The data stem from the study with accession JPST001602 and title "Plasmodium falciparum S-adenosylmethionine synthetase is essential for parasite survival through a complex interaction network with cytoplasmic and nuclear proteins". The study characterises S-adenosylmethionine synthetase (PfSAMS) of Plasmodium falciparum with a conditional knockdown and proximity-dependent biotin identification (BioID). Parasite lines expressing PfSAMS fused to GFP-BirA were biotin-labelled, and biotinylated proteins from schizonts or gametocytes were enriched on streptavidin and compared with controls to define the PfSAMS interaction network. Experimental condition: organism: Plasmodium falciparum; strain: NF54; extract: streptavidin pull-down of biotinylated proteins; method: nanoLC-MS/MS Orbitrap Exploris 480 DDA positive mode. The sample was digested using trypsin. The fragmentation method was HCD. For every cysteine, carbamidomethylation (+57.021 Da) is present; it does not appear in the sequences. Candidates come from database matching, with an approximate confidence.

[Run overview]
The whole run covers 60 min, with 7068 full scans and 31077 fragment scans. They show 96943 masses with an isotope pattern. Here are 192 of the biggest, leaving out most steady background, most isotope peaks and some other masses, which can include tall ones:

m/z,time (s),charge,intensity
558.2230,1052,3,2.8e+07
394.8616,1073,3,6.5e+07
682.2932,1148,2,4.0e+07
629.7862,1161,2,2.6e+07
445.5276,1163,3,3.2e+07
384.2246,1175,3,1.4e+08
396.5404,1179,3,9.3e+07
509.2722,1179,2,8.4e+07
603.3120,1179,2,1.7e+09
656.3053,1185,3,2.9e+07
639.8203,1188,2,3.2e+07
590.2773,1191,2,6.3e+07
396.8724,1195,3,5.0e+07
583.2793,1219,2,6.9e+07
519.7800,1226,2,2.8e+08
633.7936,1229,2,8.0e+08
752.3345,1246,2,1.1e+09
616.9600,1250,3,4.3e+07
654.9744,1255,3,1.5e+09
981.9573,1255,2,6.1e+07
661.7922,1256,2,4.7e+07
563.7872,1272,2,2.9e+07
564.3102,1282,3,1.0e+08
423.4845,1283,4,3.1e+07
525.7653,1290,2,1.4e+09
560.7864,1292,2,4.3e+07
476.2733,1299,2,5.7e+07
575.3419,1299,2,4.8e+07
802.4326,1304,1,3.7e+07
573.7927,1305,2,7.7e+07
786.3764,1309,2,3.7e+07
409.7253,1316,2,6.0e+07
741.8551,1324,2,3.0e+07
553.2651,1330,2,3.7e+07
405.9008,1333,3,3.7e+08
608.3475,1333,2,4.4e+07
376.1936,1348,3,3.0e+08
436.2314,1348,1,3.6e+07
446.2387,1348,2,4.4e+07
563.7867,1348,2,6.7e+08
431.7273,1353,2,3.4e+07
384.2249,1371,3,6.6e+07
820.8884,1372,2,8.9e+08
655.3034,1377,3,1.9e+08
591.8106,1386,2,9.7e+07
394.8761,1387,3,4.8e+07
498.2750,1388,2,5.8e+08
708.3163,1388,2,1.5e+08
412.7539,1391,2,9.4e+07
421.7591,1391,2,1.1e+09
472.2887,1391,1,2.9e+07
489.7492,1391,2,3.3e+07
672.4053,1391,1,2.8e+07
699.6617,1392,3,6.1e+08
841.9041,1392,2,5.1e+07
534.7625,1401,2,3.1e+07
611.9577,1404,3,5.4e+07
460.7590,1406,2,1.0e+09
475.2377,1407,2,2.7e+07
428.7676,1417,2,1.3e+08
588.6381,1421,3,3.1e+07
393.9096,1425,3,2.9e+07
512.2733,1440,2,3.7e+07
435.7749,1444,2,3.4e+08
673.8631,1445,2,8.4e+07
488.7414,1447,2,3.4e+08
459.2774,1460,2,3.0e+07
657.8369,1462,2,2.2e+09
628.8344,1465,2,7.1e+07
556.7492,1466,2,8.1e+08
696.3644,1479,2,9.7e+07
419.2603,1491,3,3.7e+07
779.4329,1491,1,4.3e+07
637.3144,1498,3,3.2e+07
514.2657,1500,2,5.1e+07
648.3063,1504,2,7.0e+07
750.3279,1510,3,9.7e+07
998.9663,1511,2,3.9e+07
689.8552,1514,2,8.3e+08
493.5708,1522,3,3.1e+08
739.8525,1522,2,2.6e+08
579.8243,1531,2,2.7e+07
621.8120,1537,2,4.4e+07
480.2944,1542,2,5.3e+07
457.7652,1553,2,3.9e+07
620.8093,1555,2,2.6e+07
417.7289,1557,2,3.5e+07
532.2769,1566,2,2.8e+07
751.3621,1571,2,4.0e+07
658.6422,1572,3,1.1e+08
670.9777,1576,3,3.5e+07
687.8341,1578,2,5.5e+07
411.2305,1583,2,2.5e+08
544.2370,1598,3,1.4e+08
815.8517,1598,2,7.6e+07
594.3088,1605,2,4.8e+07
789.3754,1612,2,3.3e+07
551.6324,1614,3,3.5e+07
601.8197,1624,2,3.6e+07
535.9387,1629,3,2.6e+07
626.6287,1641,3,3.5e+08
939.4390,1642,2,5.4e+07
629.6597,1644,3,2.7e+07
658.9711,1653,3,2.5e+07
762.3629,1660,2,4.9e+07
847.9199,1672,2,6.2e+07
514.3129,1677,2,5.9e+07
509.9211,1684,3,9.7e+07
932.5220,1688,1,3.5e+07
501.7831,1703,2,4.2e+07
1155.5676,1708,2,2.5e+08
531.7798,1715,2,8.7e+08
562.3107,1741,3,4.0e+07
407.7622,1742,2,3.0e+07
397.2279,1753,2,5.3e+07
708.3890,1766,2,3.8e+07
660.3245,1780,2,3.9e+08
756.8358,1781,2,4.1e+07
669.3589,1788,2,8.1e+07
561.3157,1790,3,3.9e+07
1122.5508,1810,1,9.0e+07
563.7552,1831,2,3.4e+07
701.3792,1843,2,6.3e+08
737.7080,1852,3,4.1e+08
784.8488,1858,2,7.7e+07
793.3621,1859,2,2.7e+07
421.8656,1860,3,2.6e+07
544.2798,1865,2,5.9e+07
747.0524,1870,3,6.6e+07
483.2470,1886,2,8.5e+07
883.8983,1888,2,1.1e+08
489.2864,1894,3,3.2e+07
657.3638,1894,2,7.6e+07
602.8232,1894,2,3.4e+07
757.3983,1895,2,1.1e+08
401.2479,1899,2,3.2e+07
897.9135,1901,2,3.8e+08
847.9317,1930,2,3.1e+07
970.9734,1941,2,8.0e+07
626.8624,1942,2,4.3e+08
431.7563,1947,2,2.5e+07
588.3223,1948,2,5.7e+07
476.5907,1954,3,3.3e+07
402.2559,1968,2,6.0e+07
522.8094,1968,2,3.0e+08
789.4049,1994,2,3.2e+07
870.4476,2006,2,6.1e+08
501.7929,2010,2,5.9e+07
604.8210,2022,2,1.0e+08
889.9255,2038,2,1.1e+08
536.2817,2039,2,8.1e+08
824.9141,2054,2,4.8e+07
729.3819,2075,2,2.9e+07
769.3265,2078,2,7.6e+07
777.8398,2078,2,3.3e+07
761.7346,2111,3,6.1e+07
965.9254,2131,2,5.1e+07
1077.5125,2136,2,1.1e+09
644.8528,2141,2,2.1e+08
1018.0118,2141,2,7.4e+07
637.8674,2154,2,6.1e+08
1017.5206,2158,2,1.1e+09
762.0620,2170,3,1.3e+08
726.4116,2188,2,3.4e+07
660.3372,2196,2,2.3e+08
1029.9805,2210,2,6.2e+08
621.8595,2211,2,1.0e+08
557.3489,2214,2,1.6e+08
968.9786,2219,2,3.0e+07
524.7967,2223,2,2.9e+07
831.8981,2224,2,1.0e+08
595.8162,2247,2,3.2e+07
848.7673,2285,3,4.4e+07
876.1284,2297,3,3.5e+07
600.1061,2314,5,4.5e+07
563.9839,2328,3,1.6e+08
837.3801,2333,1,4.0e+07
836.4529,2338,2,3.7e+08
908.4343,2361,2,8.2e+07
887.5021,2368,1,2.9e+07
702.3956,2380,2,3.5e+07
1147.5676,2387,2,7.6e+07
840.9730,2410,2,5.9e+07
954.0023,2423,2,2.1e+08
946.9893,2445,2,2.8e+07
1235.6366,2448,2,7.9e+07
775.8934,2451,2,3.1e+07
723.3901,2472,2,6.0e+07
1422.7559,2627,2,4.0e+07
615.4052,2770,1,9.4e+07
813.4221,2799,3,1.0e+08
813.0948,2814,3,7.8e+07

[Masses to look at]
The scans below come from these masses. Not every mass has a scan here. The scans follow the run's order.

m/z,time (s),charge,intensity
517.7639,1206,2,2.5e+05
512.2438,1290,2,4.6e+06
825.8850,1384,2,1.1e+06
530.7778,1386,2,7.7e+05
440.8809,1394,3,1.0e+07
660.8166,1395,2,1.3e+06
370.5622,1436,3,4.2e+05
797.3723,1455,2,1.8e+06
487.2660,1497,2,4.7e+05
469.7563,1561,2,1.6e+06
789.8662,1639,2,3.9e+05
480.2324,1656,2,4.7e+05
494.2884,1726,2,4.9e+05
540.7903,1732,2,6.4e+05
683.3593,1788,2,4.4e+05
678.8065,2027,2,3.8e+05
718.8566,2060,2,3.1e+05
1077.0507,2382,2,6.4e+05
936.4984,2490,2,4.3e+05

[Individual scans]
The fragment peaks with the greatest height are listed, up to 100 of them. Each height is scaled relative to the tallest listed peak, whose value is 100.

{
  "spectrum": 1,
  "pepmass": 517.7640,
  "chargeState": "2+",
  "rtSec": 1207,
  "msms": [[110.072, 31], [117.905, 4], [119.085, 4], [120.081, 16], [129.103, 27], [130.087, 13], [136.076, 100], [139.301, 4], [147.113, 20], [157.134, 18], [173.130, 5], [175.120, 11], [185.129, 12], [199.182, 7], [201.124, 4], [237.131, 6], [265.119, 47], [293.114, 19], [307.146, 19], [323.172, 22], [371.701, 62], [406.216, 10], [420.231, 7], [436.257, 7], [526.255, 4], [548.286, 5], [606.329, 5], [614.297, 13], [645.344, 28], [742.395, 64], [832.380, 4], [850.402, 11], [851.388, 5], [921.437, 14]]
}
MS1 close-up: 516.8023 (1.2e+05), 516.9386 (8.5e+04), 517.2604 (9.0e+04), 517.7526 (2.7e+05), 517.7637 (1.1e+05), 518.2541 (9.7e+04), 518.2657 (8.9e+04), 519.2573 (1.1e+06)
Annotation:
129.103 y1-H2O
147.113 y1
307.146 y2
157.134 a2
921.437 y8
130.087 y1-NH3
185.129 b2
850.402 y7
406.216 y3
606.329 y5
First choice: LAEDSIVCK
Estimated confidence: 99%
Alternative assignments: none

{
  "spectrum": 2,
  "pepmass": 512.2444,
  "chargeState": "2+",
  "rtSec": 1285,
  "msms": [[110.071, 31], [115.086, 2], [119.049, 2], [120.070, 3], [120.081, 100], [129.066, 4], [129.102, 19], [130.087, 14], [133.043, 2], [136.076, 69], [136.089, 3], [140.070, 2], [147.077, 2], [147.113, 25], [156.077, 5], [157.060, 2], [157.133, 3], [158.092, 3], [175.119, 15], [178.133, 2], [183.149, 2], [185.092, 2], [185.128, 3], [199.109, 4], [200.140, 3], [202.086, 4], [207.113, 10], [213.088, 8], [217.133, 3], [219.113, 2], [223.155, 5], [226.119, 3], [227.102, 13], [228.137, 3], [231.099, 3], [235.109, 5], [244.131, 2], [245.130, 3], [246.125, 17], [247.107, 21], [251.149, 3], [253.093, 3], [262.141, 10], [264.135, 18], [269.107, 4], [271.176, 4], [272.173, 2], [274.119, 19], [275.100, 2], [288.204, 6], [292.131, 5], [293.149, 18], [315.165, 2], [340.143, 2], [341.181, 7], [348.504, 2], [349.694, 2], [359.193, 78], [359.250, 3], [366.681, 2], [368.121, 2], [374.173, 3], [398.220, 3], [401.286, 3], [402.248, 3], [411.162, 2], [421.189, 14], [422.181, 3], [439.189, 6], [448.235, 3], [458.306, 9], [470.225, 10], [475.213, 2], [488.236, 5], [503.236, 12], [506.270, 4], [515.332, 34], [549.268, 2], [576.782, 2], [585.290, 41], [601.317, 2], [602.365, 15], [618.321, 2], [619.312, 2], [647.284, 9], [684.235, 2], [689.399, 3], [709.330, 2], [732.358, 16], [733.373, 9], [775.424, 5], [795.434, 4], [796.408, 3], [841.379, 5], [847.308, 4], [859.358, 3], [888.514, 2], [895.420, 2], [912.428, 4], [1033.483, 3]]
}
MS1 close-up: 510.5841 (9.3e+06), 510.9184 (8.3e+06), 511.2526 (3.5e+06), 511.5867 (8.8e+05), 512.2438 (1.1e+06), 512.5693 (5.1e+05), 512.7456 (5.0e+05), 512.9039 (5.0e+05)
Annotation:
120.081 imm F
359.193 y3
136.076 imm Y
585.290 y5
147.113 y1
274.119 b2-H2O
129.102 y1-H2O
264.135 a2
293.149 y5²⁺
732.358 y6
421.189 b3-H2O
130.087 y1-NH3
227.102 internal-PE
503.236 precursor-H2O²⁺
470.225 y4-H2O
262.141 y2
647.284 b5-H2O
213.088 internal-PD
341.181 y3-H2O
292.131 b2
488.236 y4
199.109 internal-PE-CO
859.358 b7-H2O
374.173 internal-FPE
245.130 internal-FP
217.133 internal-FP-CO
185.092 internal-PD-CO
275.100 b2-NH3
244.131 y2-H2O
895.420 y7
366.681 y6²⁺
First choice: QYFPEPDK
Estimated confidence: 99%
Alternative assignments: none

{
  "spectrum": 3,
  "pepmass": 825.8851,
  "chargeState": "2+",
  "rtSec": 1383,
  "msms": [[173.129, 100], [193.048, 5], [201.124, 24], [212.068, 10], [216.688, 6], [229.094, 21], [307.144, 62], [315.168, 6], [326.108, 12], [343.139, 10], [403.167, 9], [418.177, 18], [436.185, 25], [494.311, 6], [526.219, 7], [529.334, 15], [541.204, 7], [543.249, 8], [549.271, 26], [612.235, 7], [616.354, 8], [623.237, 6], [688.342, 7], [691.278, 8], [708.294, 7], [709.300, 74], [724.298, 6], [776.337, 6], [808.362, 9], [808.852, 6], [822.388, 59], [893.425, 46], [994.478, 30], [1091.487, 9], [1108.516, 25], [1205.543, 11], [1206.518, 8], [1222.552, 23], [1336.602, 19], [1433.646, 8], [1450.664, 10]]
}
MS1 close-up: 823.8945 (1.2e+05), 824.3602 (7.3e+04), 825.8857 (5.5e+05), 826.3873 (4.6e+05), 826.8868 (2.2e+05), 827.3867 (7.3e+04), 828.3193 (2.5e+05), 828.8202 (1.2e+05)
Annotation:
173.129 a2
709.300 y5
307.144 y2
822.388 y6
893.425 y7
994.478 y8
549.271 y4
436.185 y3
1108.516 y9
201.124 b2
1222.552 y10
229.094 internal-NN
1336.602 y11
418.177 y3-H2O
1205.543 y10-NH3
343.139 internal-NNN
1450.664 y12
403.167 internal-CLE
1091.487 y9-NH3
543.249 b5
526.219 b5-NH3
315.168 b3
First choice: SINNNNTALCLECK
Estimated confidence: 99%
Alternative assignments: none

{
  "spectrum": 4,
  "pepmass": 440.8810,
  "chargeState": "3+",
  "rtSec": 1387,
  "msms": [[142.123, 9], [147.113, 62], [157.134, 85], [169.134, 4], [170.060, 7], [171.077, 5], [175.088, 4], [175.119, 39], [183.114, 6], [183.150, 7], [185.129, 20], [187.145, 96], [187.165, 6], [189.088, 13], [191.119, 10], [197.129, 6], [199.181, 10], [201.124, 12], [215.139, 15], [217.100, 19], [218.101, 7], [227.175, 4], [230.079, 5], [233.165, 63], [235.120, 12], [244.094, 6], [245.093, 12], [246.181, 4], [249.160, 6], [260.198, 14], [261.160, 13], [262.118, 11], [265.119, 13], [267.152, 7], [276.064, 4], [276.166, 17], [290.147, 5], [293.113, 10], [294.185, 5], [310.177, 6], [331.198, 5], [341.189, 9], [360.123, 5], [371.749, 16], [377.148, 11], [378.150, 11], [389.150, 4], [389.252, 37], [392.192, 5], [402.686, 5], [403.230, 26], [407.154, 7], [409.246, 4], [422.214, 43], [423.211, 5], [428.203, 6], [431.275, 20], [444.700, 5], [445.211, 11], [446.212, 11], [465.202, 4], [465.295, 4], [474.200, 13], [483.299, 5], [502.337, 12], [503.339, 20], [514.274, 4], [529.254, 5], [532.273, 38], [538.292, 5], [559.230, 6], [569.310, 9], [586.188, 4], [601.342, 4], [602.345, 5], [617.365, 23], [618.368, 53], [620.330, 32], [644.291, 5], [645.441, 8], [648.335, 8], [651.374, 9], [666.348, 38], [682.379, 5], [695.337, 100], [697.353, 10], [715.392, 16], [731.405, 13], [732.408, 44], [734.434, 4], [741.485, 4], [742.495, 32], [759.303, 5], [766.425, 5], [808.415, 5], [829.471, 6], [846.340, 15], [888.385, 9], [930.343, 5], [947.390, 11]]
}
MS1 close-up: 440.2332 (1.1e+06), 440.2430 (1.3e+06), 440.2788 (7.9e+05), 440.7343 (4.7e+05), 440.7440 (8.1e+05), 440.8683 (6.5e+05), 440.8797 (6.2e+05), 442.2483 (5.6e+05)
Annotation:
233.165 a2
147.113 y1
846.340 y7
474.200 y8²⁺
261.160 b2
947.390 y8
529.254 y4
644.291 y5
392.192 y3
759.303 y6
465.202 y8-H2O²⁺
First choice: FILTSDDHMNK
Estimated confidence: 90%
Alternative assignments: none

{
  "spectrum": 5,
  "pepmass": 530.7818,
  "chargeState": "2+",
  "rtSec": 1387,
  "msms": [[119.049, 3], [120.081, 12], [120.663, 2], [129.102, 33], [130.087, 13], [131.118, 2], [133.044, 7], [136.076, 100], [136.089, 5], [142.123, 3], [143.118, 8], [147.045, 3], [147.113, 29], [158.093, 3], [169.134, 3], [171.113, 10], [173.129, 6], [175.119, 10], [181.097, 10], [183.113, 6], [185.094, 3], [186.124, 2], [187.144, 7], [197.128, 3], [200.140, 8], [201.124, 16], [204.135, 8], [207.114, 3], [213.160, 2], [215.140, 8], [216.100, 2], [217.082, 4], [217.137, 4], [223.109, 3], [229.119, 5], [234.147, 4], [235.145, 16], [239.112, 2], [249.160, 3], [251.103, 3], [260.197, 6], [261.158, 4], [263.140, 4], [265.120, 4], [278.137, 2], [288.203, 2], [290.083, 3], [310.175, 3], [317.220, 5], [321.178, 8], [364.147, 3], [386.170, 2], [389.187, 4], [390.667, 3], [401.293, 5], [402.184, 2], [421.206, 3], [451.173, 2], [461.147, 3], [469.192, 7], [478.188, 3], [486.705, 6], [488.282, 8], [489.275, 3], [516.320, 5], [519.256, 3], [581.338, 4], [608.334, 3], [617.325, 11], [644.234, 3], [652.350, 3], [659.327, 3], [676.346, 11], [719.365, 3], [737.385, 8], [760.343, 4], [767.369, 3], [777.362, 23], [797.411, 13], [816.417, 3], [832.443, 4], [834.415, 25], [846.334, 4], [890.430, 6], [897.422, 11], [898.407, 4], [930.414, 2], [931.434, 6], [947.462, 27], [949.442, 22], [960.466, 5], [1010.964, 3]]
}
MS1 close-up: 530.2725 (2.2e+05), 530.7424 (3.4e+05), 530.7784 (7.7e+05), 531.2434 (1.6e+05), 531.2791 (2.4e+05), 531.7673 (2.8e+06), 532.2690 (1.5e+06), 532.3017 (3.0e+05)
Annotation:
129.102 y1-H2O
147.113 y1
947.462 y9
777.362 y7
130.087 y1-NH3
897.422 b9-NH3
617.325 y6
171.113 b2
204.135 y2
488.282 y5
143.118 a2
133.044 imm C(cam)
890.430 y8
317.220 y3
389.187 y7²⁺
461.147 internal-CEGN
186.124 y2-H2O
First choice: IGLCEGNLGK
Estimated confidence: 90%
Alternative assignments: none

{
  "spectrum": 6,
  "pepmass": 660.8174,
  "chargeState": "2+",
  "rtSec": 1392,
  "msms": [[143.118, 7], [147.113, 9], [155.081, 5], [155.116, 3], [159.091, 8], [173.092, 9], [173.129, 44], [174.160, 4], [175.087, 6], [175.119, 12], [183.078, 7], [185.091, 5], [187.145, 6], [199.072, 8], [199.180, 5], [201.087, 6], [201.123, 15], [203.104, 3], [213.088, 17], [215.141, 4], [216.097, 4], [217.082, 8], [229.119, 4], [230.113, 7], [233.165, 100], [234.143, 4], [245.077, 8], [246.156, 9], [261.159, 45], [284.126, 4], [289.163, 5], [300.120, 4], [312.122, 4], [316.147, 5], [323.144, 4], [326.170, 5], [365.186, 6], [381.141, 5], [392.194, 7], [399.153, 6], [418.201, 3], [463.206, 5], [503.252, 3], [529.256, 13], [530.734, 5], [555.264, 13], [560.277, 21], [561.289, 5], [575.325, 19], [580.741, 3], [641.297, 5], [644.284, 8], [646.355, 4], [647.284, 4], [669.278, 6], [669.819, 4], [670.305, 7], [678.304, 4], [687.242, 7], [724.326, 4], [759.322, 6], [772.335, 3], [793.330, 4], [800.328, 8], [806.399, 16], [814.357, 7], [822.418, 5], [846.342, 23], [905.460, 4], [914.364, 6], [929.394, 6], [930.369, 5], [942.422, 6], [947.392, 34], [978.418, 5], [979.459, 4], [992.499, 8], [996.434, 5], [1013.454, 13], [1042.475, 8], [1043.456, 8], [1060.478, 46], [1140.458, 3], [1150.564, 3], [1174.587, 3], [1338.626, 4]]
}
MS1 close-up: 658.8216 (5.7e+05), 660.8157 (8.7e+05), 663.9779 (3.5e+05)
The same neutral mass as scan 4, in a different charge state and at about the same time. Recurring here: that scan's b2, y1, y3, y4, y5, y7 and y8.
Annotation:
233.165 a2
1060.478 b9
261.159 b2
947.392 y8
846.342 y7
529.256 y4
147.113 y1
1042.475 b9-H2O
1043.456 y9-NH3
644.284 y5
392.194 y3
759.322 y6
930.369 y8-NH3
530.734 b9²⁺
First choice: FILTSDDHMNK
Estimated confidence: 99%
Alternative assignments: none
Probably co-isolated: EAESVCAPIMSK, charge 2, m/z 661.31; its peaks: b2 201.087, y2 234.143, y3 365.186, y5 575.325, y6 646.355, y8 905.460

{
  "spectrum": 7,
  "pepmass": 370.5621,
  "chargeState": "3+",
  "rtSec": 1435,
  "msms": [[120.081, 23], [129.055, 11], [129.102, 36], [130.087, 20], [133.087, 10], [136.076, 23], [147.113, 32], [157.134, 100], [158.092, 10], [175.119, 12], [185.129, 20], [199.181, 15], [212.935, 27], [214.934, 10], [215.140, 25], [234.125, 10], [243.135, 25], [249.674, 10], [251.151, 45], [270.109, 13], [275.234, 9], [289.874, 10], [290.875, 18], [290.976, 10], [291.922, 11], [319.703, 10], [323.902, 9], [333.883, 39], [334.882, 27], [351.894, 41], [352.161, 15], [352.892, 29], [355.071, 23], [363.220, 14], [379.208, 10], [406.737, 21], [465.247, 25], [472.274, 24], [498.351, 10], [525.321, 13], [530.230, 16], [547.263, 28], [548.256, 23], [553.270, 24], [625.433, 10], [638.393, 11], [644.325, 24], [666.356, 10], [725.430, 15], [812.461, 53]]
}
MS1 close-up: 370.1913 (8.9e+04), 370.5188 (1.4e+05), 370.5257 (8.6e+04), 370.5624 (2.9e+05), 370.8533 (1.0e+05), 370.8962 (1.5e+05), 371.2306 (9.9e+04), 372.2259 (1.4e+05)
Annotation:
157.134 a2
812.461 y7
129.102 y1-H2O
147.113 y1
472.274 b5
406.737 y7²⁺
185.129 b2
130.087 y1-NH3
725.430 y6
363.220 y6²⁺
525.321 y4
638.393 y5
379.208 internal-LHQ
319.703 y5²⁺
First choice: LAISSLHQIK
Estimated confidence: 99%
Alternative assignments: none

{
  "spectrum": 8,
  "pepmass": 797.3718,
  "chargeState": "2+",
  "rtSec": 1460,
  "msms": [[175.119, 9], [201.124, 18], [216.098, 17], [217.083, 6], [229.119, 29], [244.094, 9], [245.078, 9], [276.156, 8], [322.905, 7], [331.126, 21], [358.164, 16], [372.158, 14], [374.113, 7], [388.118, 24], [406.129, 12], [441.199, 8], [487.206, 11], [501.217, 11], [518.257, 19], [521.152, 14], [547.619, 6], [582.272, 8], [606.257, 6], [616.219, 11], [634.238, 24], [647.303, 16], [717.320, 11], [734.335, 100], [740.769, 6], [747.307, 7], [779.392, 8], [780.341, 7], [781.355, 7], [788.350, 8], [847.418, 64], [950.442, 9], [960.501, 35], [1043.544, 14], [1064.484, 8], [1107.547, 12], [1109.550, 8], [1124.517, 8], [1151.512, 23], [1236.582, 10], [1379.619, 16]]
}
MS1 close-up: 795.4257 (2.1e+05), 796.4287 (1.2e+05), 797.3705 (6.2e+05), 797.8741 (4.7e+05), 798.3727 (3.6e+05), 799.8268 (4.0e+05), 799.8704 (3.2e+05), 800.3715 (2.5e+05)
Annotation:
734.335 y6
847.418 y7
960.501 y8
229.119 b2
388.118 internal-EEM[Oxidation]-H2O
634.238 b5
331.126 internal-SEN
518.257 y4
201.124 a2
216.098 internal-EN-CO
358.164 b3
647.303 y5
1043.544 y9-CH4SO
406.129 internal-EEM[Oxidation]
1107.547 y9
487.206 b4
1236.582 y10
244.094 internal-EN
245.078 internal-DE
276.156 y2
217.083 internal-SE
First choice: LDEEM[Oxidation]LLSENQEK
Estimated confidence: 99%
Alternative assignments: none

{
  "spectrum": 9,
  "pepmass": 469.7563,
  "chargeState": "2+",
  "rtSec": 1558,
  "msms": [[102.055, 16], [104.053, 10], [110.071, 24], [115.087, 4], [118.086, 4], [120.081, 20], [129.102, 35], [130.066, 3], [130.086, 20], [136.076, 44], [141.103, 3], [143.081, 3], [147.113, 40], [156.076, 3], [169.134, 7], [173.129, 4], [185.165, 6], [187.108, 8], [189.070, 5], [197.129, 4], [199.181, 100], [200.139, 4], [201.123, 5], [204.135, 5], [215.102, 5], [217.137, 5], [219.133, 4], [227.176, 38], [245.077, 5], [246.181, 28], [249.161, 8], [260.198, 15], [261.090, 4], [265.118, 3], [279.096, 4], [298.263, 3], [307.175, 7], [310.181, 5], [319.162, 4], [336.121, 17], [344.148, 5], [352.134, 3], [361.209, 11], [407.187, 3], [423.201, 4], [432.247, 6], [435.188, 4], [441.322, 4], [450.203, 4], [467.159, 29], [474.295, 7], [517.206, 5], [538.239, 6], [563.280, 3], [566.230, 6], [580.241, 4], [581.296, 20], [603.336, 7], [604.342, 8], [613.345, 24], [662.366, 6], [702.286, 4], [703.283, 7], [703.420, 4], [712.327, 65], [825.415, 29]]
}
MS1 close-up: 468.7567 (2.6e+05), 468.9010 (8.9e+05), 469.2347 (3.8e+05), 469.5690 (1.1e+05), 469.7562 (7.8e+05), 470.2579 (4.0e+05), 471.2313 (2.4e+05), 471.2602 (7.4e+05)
Annotation:
199.181 a2
712.327 y6
136.076 imm Y
147.113 y1
227.176 b2
129.102 y1-H2O
467.159 internal-MGYD
825.415 y7
246.181 y2
130.086 y1-NH3
581.296 y5
336.121 internal-GYD
361.209 y3
104.053 imm M
187.108 internal-DV-CO
189.070 internal-MG
215.102 internal-DV
279.096 internal-YD
435.188 internal-GYDV
563.280 y5-H2O
352.134 internal-MGY
First choice: ILMGYDVK
Estimated confidence: 99%
Alternative assignments: none

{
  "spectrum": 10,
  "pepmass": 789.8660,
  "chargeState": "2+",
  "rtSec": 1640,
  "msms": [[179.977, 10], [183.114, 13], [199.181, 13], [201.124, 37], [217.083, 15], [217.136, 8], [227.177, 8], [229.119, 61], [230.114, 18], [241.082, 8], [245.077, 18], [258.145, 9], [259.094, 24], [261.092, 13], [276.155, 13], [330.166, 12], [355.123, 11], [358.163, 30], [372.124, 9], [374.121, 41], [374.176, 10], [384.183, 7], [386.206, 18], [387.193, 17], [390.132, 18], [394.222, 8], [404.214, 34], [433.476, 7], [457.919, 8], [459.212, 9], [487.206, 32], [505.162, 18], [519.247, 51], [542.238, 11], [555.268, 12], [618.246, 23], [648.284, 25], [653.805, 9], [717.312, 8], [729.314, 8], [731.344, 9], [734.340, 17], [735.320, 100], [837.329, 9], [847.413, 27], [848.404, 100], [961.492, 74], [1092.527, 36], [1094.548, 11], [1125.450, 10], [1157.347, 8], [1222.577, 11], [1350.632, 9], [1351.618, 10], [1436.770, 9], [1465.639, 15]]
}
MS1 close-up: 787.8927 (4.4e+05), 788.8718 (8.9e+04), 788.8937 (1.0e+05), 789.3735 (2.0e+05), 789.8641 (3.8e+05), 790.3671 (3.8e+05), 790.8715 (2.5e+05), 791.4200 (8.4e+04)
Relative to scan 8, the neutral mass is about 15.01 Da lighter. Recurring here: that scan's b2, b3, b4 and y2. Moved by the same mass: scan 8's y9 to 1092.527.
Annotation:
848.404 y7
735.320 y6
961.492 y8
229.119 b2
519.247 y4
374.121 internal-DEE
201.124 a2
1092.527 y9
404.214 y3
487.206 b4
358.163 b3
648.284 y5
259.094 internal-EE
618.246 b5
390.132 internal-EEM
245.077 internal-DE
505.162 internal-DEEM
386.206 y3-H2O
387.193 y3-NH3
217.083 internal-SE
1465.639 y12
261.092 internal-EM
199.181 internal-LL-CO
276.155 y2
330.166 a3
374.176 internal-EML
1350.632 y11
459.212 a4
258.145 y2-H2O
372.124 internal-EEM-H2O
241.082 internal-EE-H2O
717.312 y6-H2O
227.177 internal-LL
First choice: LDEEMLLSEN[Deamidated]QEK
Estimated confidence: 99%
Alternative assignments: none

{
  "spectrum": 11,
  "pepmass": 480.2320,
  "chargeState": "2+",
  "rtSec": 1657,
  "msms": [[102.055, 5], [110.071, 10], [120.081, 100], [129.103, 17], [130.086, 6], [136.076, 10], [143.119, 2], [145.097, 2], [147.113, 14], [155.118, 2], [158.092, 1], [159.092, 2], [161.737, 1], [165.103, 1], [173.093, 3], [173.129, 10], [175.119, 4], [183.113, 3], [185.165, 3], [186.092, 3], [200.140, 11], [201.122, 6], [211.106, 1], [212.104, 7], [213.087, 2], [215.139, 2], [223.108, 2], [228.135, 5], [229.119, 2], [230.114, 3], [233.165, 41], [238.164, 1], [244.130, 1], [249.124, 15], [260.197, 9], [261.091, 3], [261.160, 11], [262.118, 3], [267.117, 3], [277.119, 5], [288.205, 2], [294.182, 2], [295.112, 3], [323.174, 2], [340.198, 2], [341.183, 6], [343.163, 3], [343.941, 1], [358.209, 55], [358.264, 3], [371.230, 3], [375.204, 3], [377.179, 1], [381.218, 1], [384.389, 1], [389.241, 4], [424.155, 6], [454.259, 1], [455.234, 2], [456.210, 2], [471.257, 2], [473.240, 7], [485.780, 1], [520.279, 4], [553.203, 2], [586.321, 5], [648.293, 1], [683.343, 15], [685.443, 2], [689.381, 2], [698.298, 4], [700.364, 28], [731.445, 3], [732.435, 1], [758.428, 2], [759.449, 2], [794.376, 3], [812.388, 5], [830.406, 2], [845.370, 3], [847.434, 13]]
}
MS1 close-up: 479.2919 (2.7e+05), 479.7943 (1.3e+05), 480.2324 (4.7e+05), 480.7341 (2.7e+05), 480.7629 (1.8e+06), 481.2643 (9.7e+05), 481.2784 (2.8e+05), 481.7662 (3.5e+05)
Annotation:
120.081 imm F
129.103 y1-H2O
683.343 y5
249.124 a2
147.113 y1
136.076 imm Y
260.197 y2
130.086 y1-NH3
424.155 internal-EYM
277.119 b2
102.055 imm E
812.388 y6
520.279 y4
389.241 y3
794.376 y6-H2O
371.230 y3-H2O
First choice: FEYMELK
Estimated confidence: 99%
Alternative assignments: none

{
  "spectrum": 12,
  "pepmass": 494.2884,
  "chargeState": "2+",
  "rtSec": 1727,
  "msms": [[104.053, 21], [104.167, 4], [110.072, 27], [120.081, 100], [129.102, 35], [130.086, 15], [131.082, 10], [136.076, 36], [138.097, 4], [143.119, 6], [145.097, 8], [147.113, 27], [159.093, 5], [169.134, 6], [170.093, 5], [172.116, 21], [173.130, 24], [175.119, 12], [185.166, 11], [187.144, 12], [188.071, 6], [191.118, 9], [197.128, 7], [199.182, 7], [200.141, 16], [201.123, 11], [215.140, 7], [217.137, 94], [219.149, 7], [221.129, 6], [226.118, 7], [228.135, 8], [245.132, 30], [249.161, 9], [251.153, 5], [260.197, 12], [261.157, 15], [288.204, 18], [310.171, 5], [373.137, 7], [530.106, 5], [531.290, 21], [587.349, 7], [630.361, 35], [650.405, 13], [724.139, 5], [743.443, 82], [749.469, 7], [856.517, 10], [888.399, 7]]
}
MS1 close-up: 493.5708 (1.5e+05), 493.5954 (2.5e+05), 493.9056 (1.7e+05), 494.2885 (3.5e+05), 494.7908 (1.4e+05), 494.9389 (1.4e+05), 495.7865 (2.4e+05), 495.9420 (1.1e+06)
Annotation:
217.137 a2
743.443 y6
630.361 y5
245.132 b2
104.053 imm M
531.290 y4
288.204 y2
175.119 y1
First choice: MIIVNEIR
Estimated confidence: 99%
Alternative assignments: none

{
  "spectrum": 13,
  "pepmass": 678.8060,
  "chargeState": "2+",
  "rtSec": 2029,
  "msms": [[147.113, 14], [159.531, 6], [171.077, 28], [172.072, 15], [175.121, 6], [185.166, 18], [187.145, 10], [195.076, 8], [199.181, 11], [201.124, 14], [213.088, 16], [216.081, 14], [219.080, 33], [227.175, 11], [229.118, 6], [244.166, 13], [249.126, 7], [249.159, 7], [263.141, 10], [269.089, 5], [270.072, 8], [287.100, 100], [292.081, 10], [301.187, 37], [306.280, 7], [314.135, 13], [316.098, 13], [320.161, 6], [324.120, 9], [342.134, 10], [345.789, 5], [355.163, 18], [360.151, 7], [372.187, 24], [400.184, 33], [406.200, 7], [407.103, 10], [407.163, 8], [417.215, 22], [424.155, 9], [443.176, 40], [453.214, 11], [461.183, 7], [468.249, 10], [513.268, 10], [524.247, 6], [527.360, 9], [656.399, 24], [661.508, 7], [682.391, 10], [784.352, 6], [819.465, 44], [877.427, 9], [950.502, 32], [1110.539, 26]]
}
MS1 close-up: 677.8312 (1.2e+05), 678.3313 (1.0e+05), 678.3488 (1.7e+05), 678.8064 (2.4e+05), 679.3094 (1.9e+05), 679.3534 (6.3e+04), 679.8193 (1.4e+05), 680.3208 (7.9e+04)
Annotation:
819.465 y7
301.187 y3
219.080 a2
950.502 y8
1110.539 y9
656.399 y6
147.113 y1
244.166 y2
407.103 b3
527.360 y5
424.155 internal-MYE
406.200 internal-YEL
First choice: DMCMYELIGPK
Estimated confidence: 99%
Alternative assignments: none

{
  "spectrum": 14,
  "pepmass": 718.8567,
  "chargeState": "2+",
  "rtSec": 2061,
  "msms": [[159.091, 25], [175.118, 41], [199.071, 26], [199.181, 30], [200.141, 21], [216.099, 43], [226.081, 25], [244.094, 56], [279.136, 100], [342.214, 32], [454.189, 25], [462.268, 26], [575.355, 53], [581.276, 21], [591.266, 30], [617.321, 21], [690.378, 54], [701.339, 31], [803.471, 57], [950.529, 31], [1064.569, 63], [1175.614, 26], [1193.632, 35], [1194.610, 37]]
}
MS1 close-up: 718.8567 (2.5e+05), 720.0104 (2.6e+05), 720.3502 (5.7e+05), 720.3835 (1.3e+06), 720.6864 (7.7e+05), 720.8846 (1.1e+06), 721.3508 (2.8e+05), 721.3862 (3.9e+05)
Annotation:
1064.569 y9
803.471 y7
244.094 b2
690.378 y6
575.355 y5
216.099 a2
175.118 y1
1193.632 y10
950.529 y8
462.268 y4
1175.614 y10-H2O
226.081 b2-H2O
First choice: NEENFLDLSSIR
Estimated confidence: 99%
Alternative assignments: none

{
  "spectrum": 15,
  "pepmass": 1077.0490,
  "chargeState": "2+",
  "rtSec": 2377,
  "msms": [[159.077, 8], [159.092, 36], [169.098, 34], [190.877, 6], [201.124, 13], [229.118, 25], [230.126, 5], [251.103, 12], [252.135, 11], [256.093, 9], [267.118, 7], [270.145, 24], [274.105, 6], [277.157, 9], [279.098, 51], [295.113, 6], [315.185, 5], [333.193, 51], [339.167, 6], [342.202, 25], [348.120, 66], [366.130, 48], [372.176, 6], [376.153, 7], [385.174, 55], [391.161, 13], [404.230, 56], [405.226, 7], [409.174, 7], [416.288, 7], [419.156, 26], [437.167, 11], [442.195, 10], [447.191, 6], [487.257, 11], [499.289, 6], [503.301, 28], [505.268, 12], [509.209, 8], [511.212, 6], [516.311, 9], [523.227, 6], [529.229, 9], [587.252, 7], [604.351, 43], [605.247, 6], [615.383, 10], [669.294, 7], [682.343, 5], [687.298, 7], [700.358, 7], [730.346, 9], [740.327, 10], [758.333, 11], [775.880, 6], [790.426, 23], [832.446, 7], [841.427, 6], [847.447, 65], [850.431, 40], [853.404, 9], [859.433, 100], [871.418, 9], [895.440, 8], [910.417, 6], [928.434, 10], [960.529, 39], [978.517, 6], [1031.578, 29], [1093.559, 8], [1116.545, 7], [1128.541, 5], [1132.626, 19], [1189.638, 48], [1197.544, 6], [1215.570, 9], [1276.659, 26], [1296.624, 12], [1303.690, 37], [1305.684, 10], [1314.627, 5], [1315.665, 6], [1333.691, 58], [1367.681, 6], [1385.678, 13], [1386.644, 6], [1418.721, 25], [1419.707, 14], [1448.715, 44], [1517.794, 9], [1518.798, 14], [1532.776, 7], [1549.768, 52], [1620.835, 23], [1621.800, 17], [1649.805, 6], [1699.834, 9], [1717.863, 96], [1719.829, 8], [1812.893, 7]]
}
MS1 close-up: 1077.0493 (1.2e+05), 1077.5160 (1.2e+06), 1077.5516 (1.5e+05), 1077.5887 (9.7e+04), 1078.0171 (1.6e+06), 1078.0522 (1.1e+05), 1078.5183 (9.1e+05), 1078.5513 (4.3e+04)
Annotation:
960.529 y8-H2O
1303.690 y11
229.118 b2
1418.721 y12
342.202 b3
1518.798 y13 M+1
201.124 a2
505.268 b4
487.257 b4-H2O
615.383 y5
516.311 y4
1517.794 y13
1093.559 y9
832.446 y7-NH3
499.289 y4-NH3
978.517 y8
First choice: EVIYMVDPIDEYAVQQLK
Estimated confidence: 90%
Alternative assignments: none

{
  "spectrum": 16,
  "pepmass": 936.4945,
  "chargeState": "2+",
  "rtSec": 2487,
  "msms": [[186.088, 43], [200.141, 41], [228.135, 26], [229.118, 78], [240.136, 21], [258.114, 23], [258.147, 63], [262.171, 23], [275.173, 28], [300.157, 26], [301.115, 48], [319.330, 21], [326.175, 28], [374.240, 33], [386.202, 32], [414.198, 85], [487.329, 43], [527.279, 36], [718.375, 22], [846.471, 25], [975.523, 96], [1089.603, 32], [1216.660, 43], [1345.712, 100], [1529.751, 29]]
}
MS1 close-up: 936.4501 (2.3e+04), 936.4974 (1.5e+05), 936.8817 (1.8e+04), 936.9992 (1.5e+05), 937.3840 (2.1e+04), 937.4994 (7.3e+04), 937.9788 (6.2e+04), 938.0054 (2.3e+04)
Annotation:
1345.712 y11
975.523 y8
414.198 b4
229.118 b2
258.147 y2-NH3
301.115 internal-DAN
1216.660 y10
186.088 internal-AN
487.329 y4
200.141 internal-NI-CO
527.279 b5
374.240 y3
386.202 a4
275.173 y2
300.157 b3
228.135 internal-NI
846.471 y7
First choice: IDANIEQLEMDLLVQK
Estimated confidence: 99%
Alternative assignments: none

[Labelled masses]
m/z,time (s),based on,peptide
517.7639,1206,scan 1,LAEDSIVCK
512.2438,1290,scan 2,QYFPEPDK
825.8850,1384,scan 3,SINNNNTALCLECK
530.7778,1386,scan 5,IGLCEGNLGK
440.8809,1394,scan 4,FILTSDDHMNK
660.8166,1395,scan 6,FILTSDDHMNK
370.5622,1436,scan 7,LAISSLHQIK
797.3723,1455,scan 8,LDEEM[Oxidation]LLSENQEK
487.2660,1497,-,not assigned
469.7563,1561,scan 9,ILMGYDVK
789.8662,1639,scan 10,LDEEMLLSEN[Deamidated]QEK
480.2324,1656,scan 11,FEYMELK
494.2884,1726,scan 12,MIIVNEIR
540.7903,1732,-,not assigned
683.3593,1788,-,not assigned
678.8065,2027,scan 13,DMCMYELIGPK
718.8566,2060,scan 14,NEENFLDLSSIR
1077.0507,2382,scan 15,EVIYMVDPIDEYAVQQLK
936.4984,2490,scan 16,IDANIEQLEMDLLVQK